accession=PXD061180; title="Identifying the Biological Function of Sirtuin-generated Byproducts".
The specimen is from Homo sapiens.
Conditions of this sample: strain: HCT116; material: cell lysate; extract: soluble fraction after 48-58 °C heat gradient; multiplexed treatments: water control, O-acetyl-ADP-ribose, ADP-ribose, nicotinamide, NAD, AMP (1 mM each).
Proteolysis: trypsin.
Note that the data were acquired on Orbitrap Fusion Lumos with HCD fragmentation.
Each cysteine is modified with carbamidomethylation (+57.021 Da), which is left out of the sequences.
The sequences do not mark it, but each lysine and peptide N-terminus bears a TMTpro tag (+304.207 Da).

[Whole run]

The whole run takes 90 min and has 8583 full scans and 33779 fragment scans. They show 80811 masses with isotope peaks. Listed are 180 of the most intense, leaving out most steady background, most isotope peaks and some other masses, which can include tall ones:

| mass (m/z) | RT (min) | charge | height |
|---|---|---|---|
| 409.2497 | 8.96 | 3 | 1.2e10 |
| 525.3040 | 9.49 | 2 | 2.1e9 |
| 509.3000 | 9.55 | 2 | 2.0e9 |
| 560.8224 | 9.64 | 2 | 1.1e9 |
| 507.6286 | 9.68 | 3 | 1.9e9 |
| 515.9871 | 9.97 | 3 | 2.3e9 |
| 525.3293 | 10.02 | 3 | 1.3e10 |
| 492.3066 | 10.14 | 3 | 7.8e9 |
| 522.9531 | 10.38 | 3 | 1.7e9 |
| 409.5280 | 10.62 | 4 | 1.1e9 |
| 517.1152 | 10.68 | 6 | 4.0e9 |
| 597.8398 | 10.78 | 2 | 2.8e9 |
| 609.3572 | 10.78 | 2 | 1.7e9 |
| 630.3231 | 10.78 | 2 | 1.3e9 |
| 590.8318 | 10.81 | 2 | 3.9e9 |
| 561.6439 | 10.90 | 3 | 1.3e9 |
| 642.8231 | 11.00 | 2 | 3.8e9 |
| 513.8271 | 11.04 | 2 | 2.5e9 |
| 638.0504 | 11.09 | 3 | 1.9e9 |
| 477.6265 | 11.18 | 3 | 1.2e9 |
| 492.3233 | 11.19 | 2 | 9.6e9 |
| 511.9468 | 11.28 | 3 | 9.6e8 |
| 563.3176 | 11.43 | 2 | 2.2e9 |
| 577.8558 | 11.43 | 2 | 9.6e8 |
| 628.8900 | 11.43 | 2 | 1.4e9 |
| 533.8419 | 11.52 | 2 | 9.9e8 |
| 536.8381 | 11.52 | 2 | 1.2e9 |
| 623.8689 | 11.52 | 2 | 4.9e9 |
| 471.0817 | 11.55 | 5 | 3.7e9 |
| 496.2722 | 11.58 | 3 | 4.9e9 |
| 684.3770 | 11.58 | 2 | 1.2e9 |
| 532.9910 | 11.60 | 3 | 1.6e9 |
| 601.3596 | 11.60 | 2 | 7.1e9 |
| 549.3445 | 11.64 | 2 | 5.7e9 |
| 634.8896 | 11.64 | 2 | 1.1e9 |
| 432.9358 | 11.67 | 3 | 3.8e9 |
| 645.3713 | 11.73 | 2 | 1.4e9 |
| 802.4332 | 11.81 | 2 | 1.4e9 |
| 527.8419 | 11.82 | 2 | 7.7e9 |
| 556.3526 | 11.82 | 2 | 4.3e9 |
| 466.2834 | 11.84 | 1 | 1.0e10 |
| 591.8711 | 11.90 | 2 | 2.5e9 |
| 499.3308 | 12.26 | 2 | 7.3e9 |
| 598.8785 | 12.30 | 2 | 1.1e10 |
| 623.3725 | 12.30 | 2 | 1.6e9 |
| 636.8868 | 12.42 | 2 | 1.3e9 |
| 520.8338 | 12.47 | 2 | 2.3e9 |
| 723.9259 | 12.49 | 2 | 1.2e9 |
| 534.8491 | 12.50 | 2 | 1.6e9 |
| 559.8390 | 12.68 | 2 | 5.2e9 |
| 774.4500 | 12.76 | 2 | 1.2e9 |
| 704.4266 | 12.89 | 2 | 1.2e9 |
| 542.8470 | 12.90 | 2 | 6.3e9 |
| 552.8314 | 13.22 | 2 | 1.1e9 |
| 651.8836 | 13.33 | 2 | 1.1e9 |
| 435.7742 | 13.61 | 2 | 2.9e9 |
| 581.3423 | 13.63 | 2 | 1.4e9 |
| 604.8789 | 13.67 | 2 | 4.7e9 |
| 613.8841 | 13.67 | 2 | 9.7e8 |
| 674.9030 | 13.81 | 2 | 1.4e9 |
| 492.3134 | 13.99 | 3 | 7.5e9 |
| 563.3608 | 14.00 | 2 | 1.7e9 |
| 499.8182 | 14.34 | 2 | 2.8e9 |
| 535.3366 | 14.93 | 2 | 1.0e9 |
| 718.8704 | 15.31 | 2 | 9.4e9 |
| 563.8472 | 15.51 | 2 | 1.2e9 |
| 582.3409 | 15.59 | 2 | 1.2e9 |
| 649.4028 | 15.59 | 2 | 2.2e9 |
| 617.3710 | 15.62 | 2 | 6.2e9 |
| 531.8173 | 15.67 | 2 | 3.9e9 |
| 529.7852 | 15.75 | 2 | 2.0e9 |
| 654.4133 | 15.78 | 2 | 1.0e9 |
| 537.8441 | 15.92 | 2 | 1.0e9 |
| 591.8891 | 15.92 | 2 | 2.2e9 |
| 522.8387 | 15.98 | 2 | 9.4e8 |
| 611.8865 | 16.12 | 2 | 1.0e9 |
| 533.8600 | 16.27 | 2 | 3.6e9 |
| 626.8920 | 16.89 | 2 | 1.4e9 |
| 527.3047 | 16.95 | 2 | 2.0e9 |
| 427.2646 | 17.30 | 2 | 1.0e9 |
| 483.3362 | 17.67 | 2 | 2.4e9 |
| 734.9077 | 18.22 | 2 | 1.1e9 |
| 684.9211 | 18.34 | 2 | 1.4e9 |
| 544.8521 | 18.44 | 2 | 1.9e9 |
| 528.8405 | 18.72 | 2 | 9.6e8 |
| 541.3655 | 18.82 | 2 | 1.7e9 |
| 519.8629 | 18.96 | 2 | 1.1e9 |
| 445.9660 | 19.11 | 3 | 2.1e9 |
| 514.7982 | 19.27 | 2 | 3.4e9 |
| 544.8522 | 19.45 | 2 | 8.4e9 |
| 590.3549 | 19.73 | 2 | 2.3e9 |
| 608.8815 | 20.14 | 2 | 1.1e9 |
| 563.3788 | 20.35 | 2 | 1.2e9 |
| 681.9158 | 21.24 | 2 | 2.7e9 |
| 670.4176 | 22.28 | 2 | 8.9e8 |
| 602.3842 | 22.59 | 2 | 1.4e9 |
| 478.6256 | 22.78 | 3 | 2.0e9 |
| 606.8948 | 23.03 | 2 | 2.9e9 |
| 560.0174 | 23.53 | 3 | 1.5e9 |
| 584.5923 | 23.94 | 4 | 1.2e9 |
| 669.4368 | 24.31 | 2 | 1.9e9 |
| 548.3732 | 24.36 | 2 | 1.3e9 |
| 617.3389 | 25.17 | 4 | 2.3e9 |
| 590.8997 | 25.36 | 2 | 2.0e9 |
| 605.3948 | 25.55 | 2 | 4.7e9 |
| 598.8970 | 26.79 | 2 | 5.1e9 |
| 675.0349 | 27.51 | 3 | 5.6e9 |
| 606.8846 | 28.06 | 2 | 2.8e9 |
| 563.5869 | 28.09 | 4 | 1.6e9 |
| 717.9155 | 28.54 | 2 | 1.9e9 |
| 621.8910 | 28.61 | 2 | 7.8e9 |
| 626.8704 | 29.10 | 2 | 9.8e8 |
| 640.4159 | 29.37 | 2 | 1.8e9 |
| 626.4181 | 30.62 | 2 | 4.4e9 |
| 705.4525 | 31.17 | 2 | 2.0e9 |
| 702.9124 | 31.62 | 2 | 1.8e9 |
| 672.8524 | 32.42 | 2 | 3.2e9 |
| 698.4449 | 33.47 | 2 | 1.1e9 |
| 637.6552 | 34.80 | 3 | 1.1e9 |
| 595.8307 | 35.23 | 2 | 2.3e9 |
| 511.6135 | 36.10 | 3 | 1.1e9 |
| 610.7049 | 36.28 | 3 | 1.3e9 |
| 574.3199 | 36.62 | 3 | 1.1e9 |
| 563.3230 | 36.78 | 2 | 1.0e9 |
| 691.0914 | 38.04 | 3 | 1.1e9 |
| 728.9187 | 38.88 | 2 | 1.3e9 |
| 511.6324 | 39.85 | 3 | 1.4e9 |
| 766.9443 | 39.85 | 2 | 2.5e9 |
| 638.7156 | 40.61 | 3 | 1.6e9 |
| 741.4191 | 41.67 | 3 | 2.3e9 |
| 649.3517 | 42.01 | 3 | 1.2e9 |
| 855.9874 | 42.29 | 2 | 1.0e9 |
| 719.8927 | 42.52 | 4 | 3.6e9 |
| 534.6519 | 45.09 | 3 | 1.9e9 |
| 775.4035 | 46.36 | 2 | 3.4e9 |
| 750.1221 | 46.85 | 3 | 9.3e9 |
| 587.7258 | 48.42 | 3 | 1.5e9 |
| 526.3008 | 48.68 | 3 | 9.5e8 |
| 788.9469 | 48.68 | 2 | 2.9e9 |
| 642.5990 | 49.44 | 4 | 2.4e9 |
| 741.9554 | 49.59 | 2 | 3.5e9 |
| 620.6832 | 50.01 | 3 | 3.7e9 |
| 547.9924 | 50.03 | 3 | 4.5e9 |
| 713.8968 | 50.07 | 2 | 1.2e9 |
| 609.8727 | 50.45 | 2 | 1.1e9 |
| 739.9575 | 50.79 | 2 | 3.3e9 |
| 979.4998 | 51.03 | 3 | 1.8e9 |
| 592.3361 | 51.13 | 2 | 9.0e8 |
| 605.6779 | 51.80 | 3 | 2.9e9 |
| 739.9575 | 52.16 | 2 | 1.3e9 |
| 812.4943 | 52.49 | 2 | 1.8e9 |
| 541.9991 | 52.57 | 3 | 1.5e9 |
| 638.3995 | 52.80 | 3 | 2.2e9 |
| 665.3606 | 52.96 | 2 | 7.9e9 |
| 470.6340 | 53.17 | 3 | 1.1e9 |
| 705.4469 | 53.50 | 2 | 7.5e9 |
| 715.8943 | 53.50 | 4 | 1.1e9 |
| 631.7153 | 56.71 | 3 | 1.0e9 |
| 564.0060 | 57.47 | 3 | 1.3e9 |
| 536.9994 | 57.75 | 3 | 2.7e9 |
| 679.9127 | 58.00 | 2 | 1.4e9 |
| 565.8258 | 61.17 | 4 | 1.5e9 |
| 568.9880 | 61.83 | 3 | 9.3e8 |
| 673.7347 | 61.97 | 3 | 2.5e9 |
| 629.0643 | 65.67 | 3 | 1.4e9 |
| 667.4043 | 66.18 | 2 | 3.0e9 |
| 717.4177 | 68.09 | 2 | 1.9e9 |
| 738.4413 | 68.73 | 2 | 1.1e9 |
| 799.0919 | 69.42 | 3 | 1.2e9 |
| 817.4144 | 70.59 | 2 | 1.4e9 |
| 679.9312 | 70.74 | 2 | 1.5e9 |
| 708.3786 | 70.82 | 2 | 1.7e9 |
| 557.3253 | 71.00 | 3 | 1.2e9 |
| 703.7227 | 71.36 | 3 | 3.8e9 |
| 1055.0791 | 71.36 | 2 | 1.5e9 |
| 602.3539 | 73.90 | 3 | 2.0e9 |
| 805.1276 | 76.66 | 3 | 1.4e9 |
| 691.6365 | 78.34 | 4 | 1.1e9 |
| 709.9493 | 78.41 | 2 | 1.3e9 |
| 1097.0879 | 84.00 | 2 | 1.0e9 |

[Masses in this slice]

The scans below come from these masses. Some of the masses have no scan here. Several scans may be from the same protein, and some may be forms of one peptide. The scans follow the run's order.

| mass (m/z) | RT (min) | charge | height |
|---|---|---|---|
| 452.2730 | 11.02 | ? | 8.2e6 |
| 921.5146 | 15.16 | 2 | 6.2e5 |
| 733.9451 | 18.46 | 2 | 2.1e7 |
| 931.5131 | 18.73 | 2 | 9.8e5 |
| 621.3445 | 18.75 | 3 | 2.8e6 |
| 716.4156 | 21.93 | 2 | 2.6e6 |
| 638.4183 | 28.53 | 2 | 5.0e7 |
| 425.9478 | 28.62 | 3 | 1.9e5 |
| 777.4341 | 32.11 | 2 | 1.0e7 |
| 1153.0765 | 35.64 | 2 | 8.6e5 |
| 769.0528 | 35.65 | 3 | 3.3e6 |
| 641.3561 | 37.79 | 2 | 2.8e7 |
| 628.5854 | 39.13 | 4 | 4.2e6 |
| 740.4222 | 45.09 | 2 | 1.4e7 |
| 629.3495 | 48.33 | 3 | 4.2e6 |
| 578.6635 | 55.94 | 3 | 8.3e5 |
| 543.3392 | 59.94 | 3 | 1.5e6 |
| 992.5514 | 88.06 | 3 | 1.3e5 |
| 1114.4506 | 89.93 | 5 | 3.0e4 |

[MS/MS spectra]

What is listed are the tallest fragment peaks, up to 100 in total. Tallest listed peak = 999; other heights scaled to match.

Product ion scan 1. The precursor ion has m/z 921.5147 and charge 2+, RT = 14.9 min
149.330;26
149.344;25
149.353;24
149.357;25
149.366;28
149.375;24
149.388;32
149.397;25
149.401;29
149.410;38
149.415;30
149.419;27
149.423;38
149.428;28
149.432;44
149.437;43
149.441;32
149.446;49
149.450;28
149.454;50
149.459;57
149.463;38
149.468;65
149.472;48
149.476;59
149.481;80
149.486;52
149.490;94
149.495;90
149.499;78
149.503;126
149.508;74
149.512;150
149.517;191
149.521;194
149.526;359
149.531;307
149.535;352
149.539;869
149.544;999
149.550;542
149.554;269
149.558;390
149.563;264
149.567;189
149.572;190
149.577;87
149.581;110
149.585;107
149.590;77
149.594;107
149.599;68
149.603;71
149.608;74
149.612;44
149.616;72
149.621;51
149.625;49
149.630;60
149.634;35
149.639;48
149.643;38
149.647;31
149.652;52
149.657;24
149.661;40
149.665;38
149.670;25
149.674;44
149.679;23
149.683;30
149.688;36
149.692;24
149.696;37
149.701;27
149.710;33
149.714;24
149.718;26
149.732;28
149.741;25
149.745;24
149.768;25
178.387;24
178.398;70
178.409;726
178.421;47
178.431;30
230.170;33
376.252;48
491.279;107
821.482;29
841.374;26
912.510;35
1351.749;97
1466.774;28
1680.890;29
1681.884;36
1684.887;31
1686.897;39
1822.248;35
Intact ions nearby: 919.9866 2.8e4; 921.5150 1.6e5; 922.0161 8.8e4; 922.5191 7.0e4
Best hit: not identified

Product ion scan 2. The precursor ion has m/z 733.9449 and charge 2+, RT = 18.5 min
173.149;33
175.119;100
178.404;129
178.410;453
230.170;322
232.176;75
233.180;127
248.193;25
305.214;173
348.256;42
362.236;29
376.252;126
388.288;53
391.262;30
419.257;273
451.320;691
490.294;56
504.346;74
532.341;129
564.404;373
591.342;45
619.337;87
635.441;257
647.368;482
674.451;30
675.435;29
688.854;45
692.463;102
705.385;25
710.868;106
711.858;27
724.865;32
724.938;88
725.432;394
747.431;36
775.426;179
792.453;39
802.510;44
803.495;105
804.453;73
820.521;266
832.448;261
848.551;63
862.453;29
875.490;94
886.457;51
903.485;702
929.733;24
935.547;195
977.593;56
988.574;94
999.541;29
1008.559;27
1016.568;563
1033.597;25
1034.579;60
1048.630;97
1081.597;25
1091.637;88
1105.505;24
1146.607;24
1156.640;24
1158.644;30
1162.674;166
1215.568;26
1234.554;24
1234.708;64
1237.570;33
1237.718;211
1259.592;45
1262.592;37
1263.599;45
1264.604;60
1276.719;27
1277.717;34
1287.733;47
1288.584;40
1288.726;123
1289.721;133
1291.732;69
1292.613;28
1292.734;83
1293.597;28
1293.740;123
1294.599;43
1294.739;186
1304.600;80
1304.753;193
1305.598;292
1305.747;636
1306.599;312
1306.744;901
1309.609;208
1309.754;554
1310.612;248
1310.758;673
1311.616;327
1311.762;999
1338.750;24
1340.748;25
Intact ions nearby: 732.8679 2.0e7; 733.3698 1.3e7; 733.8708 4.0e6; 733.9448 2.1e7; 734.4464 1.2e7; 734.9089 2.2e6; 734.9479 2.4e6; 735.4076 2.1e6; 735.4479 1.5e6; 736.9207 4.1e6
Best hit: NIDQQIK (prob. 0.85)
Fragment matches: 903.485 [b5], 451.320 [y1], 1016.568 [b6], 647.368 [b3], 725.432 [parent-NH3^2+], 564.404 [y2], 419.257 [b1], 820.521 [y4], 935.547 [y5], 775.426 [b4], 305.214 [intact tag], 532.341 [b2], 803.495 [y4-NH3], 692.463 [y3], 1048.630 [y6], 988.574 [a6], 875.490 [a5], 724.938 [parent-H2O^2+], 504.346 [a2], 886.457 [b5-NH3], 802.510 [y4-H2O], 747.431 [a4], 391.262 [a1], 674.451 [y3-H2O], 675.435 [y3-NH3], 999.541 [b6-NH3]

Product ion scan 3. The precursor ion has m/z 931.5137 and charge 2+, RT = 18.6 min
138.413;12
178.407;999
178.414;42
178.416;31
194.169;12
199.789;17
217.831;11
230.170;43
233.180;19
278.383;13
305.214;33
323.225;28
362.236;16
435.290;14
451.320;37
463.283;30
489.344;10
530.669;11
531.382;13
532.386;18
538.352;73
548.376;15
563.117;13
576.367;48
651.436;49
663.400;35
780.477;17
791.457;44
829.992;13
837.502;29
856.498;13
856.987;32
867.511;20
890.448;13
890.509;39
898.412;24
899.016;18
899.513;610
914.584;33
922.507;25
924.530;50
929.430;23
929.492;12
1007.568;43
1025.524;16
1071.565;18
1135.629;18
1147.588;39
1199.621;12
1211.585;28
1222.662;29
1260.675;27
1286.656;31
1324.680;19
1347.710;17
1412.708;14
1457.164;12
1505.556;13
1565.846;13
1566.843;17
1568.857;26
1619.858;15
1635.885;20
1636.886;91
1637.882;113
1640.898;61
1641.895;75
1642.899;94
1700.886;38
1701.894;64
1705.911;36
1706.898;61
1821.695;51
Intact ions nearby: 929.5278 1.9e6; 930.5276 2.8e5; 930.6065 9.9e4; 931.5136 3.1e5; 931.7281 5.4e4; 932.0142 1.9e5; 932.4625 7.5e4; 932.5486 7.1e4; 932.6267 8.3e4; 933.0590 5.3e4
Best hit: GTLSQM(ox)SGELSK (prob. 0.99)
Source protein: Histone-lysine N-methyltransferase SETDB1 (SETDB1, Q15047)
Fragment matches: 899.513 [parent-CH4SO^2+], 538.352 [y2], 924.530 [y6], 651.436 [y3], 576.367 [b3], 791.457 [b5], 1007.568 [y7-CH4SO], 1147.588 [b9-CH4SO], 451.320 [y1], 663.400 [b4], 305.214 [intact tag], 1286.656 [y9], 463.283 [b2], 837.502 [y5], 1222.662 [y9-CH4SO], 1211.585 [b9], 1260.675 [b10-CH4SO], 922.507 [parent-H2O^2+], 1324.680 [b10], 1071.565 [y7], 1135.629 [y8-CH4SO], 1347.710 [b11-CH4SO], 780.477 [y4], 1025.524 [b7], 362.236 [b1], 548.376 [a3], 435.290 [a2], 1199.621 [y8]

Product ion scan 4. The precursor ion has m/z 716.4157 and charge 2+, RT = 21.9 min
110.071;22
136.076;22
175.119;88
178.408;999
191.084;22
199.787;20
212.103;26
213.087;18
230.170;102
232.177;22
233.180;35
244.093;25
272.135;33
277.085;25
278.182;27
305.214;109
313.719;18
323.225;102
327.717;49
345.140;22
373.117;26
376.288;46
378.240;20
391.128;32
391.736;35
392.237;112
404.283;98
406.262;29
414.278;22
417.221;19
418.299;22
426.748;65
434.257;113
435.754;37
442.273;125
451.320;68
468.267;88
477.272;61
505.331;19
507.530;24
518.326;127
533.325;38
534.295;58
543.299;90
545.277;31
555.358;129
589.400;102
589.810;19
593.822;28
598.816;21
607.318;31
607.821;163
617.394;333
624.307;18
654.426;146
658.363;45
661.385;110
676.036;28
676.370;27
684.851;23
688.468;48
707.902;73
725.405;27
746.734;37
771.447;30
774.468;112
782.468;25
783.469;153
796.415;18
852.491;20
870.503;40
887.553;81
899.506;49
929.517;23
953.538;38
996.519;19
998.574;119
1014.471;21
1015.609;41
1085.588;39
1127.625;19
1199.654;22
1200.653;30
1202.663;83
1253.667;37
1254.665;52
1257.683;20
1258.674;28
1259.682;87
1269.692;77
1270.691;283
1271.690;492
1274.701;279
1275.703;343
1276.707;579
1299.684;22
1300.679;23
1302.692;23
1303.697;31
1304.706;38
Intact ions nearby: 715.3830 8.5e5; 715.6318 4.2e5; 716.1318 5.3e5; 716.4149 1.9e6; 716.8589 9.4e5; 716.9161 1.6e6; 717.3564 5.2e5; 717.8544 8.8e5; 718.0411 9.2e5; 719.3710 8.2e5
Best hit: EVQILQQNR (prob. 0.90)
Source protein: Kinesin-like protein KIF14 (KIF14, Q15058)
Fragment matches: 998.574 [y8], 434.257 [b1], 774.468 [b4], 661.385 [b3], 305.214 [intact tag], 175.119 [y1], 887.553 [b5], 707.902 [parent-NH3^2+], 899.506 [y7], 658.363 [y5], 1015.609 [b6], 533.325 [b2], 272.135 [y2-NH3], 545.277 [y4], 771.447 [y6], 406.262 [a1], 417.221 [y3], 505.331 [a2]

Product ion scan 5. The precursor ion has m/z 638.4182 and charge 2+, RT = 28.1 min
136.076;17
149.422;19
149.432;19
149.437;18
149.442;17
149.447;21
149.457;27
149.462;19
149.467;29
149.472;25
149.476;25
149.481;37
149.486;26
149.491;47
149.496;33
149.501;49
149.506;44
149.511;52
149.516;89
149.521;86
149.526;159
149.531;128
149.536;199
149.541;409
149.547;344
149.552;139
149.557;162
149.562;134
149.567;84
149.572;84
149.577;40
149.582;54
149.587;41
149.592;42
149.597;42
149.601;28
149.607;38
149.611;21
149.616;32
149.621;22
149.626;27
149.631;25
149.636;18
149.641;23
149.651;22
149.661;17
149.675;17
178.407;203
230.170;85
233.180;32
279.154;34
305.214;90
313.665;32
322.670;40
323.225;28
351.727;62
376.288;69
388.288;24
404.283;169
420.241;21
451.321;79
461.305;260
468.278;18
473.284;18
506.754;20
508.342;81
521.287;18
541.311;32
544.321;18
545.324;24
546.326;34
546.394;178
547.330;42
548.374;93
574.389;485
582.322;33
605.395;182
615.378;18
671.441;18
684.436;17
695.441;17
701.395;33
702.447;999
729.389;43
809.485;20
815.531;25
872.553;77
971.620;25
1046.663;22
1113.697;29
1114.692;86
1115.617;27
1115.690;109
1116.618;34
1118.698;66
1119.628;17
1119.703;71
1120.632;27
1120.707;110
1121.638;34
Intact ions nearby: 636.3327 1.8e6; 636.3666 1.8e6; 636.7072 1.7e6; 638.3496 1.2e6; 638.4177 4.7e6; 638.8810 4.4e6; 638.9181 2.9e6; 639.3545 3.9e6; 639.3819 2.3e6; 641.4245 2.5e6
Best hit: VGLPPGK (prob. 0.99)
Source protein: Nucleolar and coiled-body phosphoprotein 1 (NOLC1, Q14978)
Fragment matches: 702.447 [y4], 574.389 [b3], 461.305 [b2], 605.395 [y3], 546.394 [a3], 404.283 [b1], 305.214 [intact tag], 508.342 [y2], 451.321 [y1], 872.553 [y6], 376.288 [a1], 351.727 [y4^2+], 815.531 [y5], 671.441 [b4], 684.436 [y4-H2O]

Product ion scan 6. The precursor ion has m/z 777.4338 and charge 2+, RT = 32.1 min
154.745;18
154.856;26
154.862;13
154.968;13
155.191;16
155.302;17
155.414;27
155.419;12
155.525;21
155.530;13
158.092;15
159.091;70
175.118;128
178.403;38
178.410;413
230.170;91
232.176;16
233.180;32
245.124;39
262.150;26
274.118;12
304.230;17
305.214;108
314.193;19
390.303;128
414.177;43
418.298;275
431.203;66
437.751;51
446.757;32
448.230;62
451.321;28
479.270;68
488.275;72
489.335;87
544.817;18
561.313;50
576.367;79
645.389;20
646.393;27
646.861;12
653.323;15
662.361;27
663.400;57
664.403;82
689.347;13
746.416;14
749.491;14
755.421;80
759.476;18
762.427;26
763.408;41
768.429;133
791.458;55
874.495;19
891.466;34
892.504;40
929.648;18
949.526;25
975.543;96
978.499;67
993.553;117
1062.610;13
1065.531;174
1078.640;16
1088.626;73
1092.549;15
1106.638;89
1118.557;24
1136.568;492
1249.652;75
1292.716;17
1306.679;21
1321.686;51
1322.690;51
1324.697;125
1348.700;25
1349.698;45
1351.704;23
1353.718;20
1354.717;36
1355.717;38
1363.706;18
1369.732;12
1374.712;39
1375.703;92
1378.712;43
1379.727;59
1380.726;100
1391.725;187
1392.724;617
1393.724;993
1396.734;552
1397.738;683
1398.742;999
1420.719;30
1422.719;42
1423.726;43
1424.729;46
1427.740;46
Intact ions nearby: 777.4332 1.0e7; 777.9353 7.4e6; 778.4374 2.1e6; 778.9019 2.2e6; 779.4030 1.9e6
Best hit: IASSQTTIWSR (prob. 0.99)
Source protein: Protein FAM83D (FAM83D, Q9H4H8)
Fragment matches: 1136.568 [y10], 418.298 [b1], 1065.531 [y9], 768.429 [parent-H2O^2+], 175.118 [y1], 390.303 [a1], 993.553 [b7], 305.214 [intact tag], 975.543 [b7-H2O], 1106.638 [b8], 489.335 [b2], 576.367 [b3], 1088.626 [b8-H2O], 159.091 [imm(W)], 978.499 [y8], 431.203 [y3-NH3], 448.230 [y3], 663.400 [b4], 791.458 [b5], 561.313 [y4], 763.408 [y6], 892.504 [b6], 245.124 [y2-NH3], 891.466 [y7], 662.361 [y5], 262.150 [y2], 1118.557 [y10-H2O], 645.389 [b4-H2O], 874.495 [b6-H2O], 1292.716 [b9], 1078.640 [a8], 158.092 [y1-NH3]

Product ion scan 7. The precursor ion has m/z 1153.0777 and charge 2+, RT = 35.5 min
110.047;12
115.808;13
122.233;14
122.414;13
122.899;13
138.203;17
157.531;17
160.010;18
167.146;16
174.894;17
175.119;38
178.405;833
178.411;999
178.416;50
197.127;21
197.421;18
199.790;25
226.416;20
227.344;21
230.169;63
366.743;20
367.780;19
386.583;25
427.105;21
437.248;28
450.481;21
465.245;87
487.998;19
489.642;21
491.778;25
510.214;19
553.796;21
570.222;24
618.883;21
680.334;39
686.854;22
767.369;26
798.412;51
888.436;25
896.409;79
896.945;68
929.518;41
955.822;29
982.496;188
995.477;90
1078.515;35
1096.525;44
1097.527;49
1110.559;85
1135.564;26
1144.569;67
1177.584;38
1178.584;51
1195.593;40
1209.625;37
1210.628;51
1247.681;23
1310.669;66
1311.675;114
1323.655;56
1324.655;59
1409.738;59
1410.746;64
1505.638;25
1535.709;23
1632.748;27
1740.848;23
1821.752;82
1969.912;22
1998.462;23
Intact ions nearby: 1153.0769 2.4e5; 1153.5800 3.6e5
Best hit: CTNSEVTVQPSPYLSYR (prob. 0.99)
Source protein: Translation initiation factor eIF2 assembly protein (CDC123, O75794)
Fragment matches: 982.496 [y8], 995.477 [b6], 465.245 [b1], 1110.559 [y9], 896.409 [b5], 1144.569 [parent-NH3^2+], 1310.669 [y11], 1410.746 [y12 M+1], 1324.655 [b9 M+1], 1409.738 [y12], 1323.655 [b9], 1178.584 [b8-H2O M+1], 1210.628 [y10 M+1], 798.412 [y6], 1097.527 [b7 M+1], 1096.525 [b7], 1195.593 [b8], 680.334 [b3], 175.119 [y1], 1177.584 [b8-H2O], 1209.625 [y10], 1078.515 [b7-H2O], 437.248 [a1], 767.369 [b4]

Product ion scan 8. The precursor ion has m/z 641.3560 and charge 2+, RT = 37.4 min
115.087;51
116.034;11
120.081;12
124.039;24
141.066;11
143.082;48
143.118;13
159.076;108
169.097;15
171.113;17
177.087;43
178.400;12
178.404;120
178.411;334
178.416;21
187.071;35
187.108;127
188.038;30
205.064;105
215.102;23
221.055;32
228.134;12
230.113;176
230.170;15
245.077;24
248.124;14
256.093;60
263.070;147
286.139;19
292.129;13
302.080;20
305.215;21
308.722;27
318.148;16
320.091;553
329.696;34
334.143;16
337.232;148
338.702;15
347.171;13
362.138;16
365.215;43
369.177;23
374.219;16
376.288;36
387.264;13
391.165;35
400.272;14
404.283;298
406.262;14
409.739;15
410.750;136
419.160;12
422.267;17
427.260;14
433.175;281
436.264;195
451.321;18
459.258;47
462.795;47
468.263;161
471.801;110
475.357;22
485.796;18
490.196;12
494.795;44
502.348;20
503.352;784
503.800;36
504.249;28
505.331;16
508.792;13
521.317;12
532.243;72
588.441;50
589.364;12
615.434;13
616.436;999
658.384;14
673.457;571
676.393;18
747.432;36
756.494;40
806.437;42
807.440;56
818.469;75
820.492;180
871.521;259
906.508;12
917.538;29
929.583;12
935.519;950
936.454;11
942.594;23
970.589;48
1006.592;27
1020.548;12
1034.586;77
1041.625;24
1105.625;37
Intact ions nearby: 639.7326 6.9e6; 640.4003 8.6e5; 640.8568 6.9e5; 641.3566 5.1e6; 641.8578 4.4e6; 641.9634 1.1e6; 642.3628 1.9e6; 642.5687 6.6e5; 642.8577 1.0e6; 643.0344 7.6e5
Best hit: no reliable match

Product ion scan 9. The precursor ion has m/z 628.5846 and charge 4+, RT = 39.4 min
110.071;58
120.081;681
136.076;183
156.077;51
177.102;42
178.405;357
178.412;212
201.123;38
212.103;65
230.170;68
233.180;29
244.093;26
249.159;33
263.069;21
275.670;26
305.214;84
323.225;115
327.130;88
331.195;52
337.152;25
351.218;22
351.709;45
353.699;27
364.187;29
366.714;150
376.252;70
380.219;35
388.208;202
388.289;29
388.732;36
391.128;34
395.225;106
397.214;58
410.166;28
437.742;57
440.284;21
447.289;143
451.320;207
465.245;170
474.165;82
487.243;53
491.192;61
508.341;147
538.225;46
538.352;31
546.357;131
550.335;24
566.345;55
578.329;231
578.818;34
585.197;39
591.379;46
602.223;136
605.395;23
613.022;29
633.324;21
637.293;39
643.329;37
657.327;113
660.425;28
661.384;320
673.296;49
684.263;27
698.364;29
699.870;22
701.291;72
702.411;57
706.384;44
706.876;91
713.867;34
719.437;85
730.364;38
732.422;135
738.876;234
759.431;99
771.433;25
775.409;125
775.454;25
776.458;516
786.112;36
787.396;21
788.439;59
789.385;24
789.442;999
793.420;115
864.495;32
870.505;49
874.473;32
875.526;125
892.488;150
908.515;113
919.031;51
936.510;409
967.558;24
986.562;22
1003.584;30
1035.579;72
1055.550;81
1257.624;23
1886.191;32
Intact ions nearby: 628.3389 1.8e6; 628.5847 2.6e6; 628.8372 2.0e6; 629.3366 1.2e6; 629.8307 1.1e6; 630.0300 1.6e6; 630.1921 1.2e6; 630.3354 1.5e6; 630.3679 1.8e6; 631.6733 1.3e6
Best hit: AAVDAGFVPNDM(ox)QVGQT(-h2o)GK (prob. 0.85)
Source protein: Electron transfer flavoprotein subunit alpha, mitochondrial (ETFA, P13804)
Fragment matches: 789.442 [b6], 120.081 [imm(F)], 776.458 [y5], 936.510 [b7], 661.384 [b4], 738.876 [y11^2+], 451.320 [y1], 508.341 [y2], 447.289 [b2], 602.223 [int PNDM(ox)Q], 732.422 [b5], 546.357 [b3], 875.526 [y6], 908.515 [a7], 759.431 [y5-NH3], 706.876 [y11-CH4SO^2+], 327.130 [int PND], 719.437 [y4], 305.214 [intact tag], 474.165 [int PNDM(ox)], 1035.579 [b8], 701.291 [int PNDM(ox)QV], 376.252 [b1], 212.103 [int PN], 702.411 [y4-NH3], 591.379 [y3], 351.709 [y4-NH3^2+], 730.364 [y11-NH3^2+], 388.732 [y5^2+], 380.219 [y5-NH3^2+], 391.128 [int DM(ox)Q], 1003.584 [y7], 244.093 [int DAG], 771.433 [b6-H2O], 986.562 [y7-NH3], 351.218 [y4-H2O^2+], 263.069 [int DM(ox)], 633.324 [y9^2+]

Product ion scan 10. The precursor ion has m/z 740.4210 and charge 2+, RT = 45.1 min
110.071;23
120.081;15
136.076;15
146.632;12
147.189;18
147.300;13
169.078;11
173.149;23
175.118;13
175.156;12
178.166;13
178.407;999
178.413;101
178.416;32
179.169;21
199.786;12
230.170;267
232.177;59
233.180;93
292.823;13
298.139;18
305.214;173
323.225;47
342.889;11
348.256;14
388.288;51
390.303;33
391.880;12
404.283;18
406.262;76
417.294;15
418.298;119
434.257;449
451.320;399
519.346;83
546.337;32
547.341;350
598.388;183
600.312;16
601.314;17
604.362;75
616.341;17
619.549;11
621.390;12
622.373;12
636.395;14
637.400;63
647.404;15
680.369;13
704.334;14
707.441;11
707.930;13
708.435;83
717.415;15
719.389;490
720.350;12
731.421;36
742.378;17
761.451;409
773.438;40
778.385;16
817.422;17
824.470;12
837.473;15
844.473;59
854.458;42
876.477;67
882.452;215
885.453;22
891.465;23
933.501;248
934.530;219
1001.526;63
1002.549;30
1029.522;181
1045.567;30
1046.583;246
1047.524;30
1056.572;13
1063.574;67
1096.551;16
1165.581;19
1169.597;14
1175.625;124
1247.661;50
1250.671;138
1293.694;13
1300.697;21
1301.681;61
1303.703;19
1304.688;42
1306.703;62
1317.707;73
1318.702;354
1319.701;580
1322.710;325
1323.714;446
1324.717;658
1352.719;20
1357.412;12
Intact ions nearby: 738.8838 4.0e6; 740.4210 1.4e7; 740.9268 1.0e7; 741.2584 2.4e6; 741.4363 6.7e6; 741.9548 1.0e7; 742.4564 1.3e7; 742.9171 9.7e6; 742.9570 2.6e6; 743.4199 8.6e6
Best hit: EIGDYFK (prob. 0.99)
Source protein: tRNA (32-2'-O)-methyltransferase regulator THADA (THADA, Q6YHU6)
Fragment matches: 719.389 [b4], 434.257 [b1], 761.451 [y3], 451.320 [y1], 547.341 [b2], 933.501 [y5], 1046.583 [y6], 882.452 [b5], 598.388 [y2], 1029.522 [b6], 305.214 [intact tag], 519.346 [a2], 406.262 [a1], 604.362 [b3], 876.477 [y4], 1001.526 [a6], 854.458 [a5], 731.421 [parent-H2O^2+], 120.081 [imm(F)], 136.076 [imm(Y)]
Apparently also in the isolation window: LEPEAWK (2+, m/z 740.94): 637.400 [y2], 708.435 [y3], 773.438 [b4], 837.473 [y4], 844.473 [b5], 934.530 [y5], 1063.574 [y6]

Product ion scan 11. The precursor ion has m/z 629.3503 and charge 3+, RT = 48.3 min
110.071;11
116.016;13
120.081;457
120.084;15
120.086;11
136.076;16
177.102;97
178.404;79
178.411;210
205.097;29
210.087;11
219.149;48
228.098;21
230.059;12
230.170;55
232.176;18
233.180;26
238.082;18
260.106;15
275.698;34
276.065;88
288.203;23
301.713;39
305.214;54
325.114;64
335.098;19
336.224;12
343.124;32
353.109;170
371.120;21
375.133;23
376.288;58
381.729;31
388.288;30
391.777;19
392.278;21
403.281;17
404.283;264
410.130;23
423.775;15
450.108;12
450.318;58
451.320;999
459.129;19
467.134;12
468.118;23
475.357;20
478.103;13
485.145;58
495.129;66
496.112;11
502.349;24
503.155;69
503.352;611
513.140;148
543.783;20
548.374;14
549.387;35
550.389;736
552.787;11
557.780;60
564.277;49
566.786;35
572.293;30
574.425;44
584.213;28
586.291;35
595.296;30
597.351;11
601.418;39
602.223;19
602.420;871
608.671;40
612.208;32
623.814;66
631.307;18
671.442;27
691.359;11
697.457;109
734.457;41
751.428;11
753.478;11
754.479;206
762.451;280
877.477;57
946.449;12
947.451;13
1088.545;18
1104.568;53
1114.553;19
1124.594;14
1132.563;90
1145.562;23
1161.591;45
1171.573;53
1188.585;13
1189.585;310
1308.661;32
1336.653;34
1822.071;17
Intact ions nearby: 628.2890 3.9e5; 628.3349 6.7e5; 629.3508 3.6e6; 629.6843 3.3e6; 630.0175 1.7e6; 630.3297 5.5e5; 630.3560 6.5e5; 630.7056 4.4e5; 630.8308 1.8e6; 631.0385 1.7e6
Best hit: VVVCDN(-nh3)GTGFVK (prob. 0.70)
Source protein: Actin-related protein 2 (ACTR2, P61160), if the peptide is right
Fragment matches: 451.320 [y1], 602.420 [b3], 550.389 [y2], 503.352 [b2], 120.081 [imm(F)], 1189.585 [b9], 762.451 [b4], 404.283 [b1], 754.479 [y4], 697.457 [y3], 177.102 [int GF-CO], 1132.563 [b8], 276.065 [int CD], 376.288 [a1], 877.477 [b5], 305.214 [intact tag], 1104.568 [a8], 1171.573 [b9-H2O], 1161.591 [a9], 574.425 [a3], 734.457 [a4], 1336.653 [b10], 275.698 [y2^2+], 1308.661 [a10], 205.097 [int GF], 375.133 [int VCD], 371.120 [int DN(-nh3)GT], 475.357 [a2], 1114.553 [b8-H2O], 260.106 [int VC], 1124.594 [y8]

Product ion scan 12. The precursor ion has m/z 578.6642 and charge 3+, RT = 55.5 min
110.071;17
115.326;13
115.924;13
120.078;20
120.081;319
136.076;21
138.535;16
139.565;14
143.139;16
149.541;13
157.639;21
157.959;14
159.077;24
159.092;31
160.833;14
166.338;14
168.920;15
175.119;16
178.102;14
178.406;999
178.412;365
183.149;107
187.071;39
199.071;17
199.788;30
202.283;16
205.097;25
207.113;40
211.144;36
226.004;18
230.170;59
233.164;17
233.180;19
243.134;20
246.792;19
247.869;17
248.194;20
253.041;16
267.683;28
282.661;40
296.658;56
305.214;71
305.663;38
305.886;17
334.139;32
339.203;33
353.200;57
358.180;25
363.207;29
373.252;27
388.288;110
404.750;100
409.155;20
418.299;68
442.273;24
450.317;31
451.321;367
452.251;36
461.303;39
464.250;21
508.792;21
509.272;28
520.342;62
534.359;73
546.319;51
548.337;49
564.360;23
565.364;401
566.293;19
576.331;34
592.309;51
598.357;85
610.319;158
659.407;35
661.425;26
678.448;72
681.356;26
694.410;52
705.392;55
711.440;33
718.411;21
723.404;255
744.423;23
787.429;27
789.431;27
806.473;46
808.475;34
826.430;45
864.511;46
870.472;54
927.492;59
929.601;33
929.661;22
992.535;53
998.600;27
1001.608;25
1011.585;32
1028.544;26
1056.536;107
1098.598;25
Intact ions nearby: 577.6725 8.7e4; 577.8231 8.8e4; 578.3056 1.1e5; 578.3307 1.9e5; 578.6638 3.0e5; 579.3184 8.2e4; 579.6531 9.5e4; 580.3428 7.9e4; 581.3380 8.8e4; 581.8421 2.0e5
Best hit: M(ox)GTLFGELNK (prob. 0.99)
Source protein: Uncharacterized protein FAM241A (FAM241A, Q8N8J7)
Fragment matches: 565.364 [y2], 451.321 [y1], 120.081 [imm(F)], 723.404 [b4], 610.319 [b3], 1056.536 [b7], 678.448 [y3], 305.214 [intact tag], 927.492 [b6], 705.392 [b4-H2O], 870.472 [b5], 992.535 [b7-CH4SO], 592.309 [b3-H2O], 546.319 [b3-CH4SO], 548.337 [y2-NH3], 806.473 [b5-CH4SO], 864.511 [y5], 452.251 [b1], 659.407 [b4-CH4SO], 334.139 [int FGE], 1011.585 [y6], 509.272 [b2], 1028.544 [a7], 661.425 [y3-NH3]

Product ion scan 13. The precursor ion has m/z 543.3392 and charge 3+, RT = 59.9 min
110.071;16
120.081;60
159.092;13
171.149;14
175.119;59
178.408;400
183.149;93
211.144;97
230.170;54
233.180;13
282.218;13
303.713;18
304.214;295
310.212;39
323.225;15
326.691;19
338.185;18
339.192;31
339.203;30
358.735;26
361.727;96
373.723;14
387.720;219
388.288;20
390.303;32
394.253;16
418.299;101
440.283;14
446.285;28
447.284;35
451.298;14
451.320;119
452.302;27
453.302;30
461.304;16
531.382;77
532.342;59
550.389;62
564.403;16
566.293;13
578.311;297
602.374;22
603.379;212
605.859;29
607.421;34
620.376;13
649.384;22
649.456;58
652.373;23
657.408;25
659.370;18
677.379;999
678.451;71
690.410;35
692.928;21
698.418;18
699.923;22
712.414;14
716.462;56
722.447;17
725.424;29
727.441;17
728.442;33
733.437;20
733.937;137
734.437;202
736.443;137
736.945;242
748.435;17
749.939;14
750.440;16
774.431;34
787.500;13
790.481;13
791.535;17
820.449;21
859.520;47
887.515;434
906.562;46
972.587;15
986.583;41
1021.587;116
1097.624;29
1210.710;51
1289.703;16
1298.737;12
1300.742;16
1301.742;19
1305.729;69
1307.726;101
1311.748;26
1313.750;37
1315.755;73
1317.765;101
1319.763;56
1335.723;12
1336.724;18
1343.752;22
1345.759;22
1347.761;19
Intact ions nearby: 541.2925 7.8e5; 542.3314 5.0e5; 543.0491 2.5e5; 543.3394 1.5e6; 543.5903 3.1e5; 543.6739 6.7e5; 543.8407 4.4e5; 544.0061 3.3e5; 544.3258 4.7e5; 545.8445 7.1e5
Best hit: ILFLDDKR (prob. 0.99)
Source protein: Histone-lysine N-methyltransferase SETDB1 (SETDB1, Q15047)
Fragment matches: 304.214 [y2^2+], 1021.587 [b6], 418.299 [b1], 361.727 [y3^2+], 531.382 [b2], 678.451 [b3], 120.081 [imm(F)], 175.119 [y1], 1210.710 [y7], 906.562 [b5], 607.421 [y2], 390.303 [a1], 605.859 [y7^2+], 1097.624 [y6], 820.449 [y4-NH3], 722.447 [y3], 727.441 [b7^2+], 791.535 [b4]

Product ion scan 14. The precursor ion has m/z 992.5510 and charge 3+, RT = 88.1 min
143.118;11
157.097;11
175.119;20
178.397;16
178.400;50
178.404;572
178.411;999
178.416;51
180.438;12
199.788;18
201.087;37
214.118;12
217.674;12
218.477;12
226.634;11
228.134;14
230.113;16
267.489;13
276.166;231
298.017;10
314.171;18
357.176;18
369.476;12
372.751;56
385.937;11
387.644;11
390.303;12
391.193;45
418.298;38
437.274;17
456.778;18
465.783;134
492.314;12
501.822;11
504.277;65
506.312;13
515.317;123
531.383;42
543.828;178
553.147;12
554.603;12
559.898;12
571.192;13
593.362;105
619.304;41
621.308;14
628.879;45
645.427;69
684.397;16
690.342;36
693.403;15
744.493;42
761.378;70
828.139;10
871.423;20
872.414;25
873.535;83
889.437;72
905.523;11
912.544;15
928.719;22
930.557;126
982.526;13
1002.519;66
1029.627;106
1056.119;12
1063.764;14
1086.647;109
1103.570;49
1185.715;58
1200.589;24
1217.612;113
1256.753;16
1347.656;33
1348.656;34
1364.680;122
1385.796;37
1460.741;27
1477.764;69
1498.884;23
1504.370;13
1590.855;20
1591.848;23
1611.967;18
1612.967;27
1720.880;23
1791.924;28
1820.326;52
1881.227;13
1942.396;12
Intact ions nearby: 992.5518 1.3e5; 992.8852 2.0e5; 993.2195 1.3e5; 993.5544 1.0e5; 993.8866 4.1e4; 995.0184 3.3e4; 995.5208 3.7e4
Best hit: LINVEGVGVAELLFNTIQAADIDTR (prob. 0.99)
Source protein: Actin-related protein 2 (ACTR2, P61160)
Fragment matches: 276.166 [y2], 930.557 [b6], 1364.680 [y12], 1217.612 [y11], 1086.647 [b8], 1029.627 [b7], 873.535 [b5], 889.437 [y8], 761.378 [y7], 645.427 [b3], 1477.764 [y13], 1002.519 [y9], 504.277 [y4], 1185.715 [b9], 1103.570 [y10], 391.193 [y3], 744.493 [b4], 531.383 [b2], 619.304 [y5], 418.298 [b1], 1385.796 [b11], 690.342 [y6], 1348.656 [y12-NH3 M+1], 1347.656 [y12-NH3], 1612.967 [b13 M+1], 1460.741 [y13-NH3], 872.414 [y8-NH3], 1200.589 [y11-NH3], 1498.884 [b12], 1591.848 [y14 M+1], 871.423 [y8-H2O], 1590.855 [y14], 175.119 [y1], 1611.967 [b13], 357.176 [int GVAE], 314.171 [int AEL], 1256.753 [b10], 912.544 [b6-H2O], 228.134 [int GVA], 214.118 [int GVG], 390.303 [a1]

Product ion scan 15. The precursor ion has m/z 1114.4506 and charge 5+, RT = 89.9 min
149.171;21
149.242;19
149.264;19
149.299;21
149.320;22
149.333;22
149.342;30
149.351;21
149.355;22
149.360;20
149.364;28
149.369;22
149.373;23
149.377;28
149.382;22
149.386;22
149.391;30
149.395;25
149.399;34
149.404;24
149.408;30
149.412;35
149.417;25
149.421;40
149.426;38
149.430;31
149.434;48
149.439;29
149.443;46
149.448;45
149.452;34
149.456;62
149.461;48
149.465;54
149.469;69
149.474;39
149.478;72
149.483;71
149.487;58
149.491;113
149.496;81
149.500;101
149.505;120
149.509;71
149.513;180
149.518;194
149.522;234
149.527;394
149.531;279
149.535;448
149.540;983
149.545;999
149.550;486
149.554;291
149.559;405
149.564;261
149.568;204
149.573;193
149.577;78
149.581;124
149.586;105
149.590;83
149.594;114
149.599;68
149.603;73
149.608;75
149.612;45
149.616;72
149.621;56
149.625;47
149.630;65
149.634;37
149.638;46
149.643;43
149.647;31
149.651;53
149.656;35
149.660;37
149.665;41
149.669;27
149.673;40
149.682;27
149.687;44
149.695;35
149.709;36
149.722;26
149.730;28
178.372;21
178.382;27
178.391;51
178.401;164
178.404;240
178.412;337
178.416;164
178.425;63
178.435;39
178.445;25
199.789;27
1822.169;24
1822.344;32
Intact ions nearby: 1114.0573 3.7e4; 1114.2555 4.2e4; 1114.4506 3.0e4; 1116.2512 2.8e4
Best hit: unidentified

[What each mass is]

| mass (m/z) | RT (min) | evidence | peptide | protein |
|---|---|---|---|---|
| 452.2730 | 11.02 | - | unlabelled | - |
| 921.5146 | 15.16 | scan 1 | unlabelled | - |
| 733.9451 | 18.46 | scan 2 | NIDQQIK | - |
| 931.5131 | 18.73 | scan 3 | GTLSQM(ox)SGELSK | SETDB1 |
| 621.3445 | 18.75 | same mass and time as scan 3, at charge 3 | GTLSQM(ox)SGELSK | SETDB1 |
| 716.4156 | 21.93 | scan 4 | EVQILQQNR | KIF14 |
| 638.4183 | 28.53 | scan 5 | VGLPPGK | NOLC1 |
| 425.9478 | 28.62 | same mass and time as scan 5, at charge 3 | VGLPPGK | NOLC1 |
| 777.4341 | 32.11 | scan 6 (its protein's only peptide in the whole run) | IASSQTTIWSR | FAM83D (rests on one peptide) |
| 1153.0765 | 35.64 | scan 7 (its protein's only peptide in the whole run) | CTNSEVTVQPSPYLSYR | CDC123 (rests on one peptide) |
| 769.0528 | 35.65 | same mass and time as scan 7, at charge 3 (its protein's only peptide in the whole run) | CTNSEVTVQPSPYLSYR | CDC123 (rests on one peptide) |
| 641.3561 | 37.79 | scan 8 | unlabelled | - |
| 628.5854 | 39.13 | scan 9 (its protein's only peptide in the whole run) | AAVDAGFVPNDM(ox)QVGQT(-h2o)GK | ETFA (rests on one peptide) |
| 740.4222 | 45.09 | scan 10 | EIGDYFK | THADA |
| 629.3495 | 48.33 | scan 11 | VVVCDN(-nh3)GTGFVK (uncertain) | ACTR2, if the peptide is right |
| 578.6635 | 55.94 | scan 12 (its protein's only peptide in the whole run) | M(ox)GTLFGELNK | FAM241A (rests on one peptide) |
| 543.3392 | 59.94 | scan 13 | ILFLDDKR | SETDB1 |
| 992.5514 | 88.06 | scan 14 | LINVEGVGVAELLFNTIQAADIDTR | ACTR2 |
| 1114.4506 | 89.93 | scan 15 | unlabelled | - |

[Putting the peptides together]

- Scans 3 and 13: 2 peptides of Histone-lysine N-methyltransferase SETDB1 (SETDB1, Q15047). These scans cover residues 183-194 and 377-384 of its 1291 residues.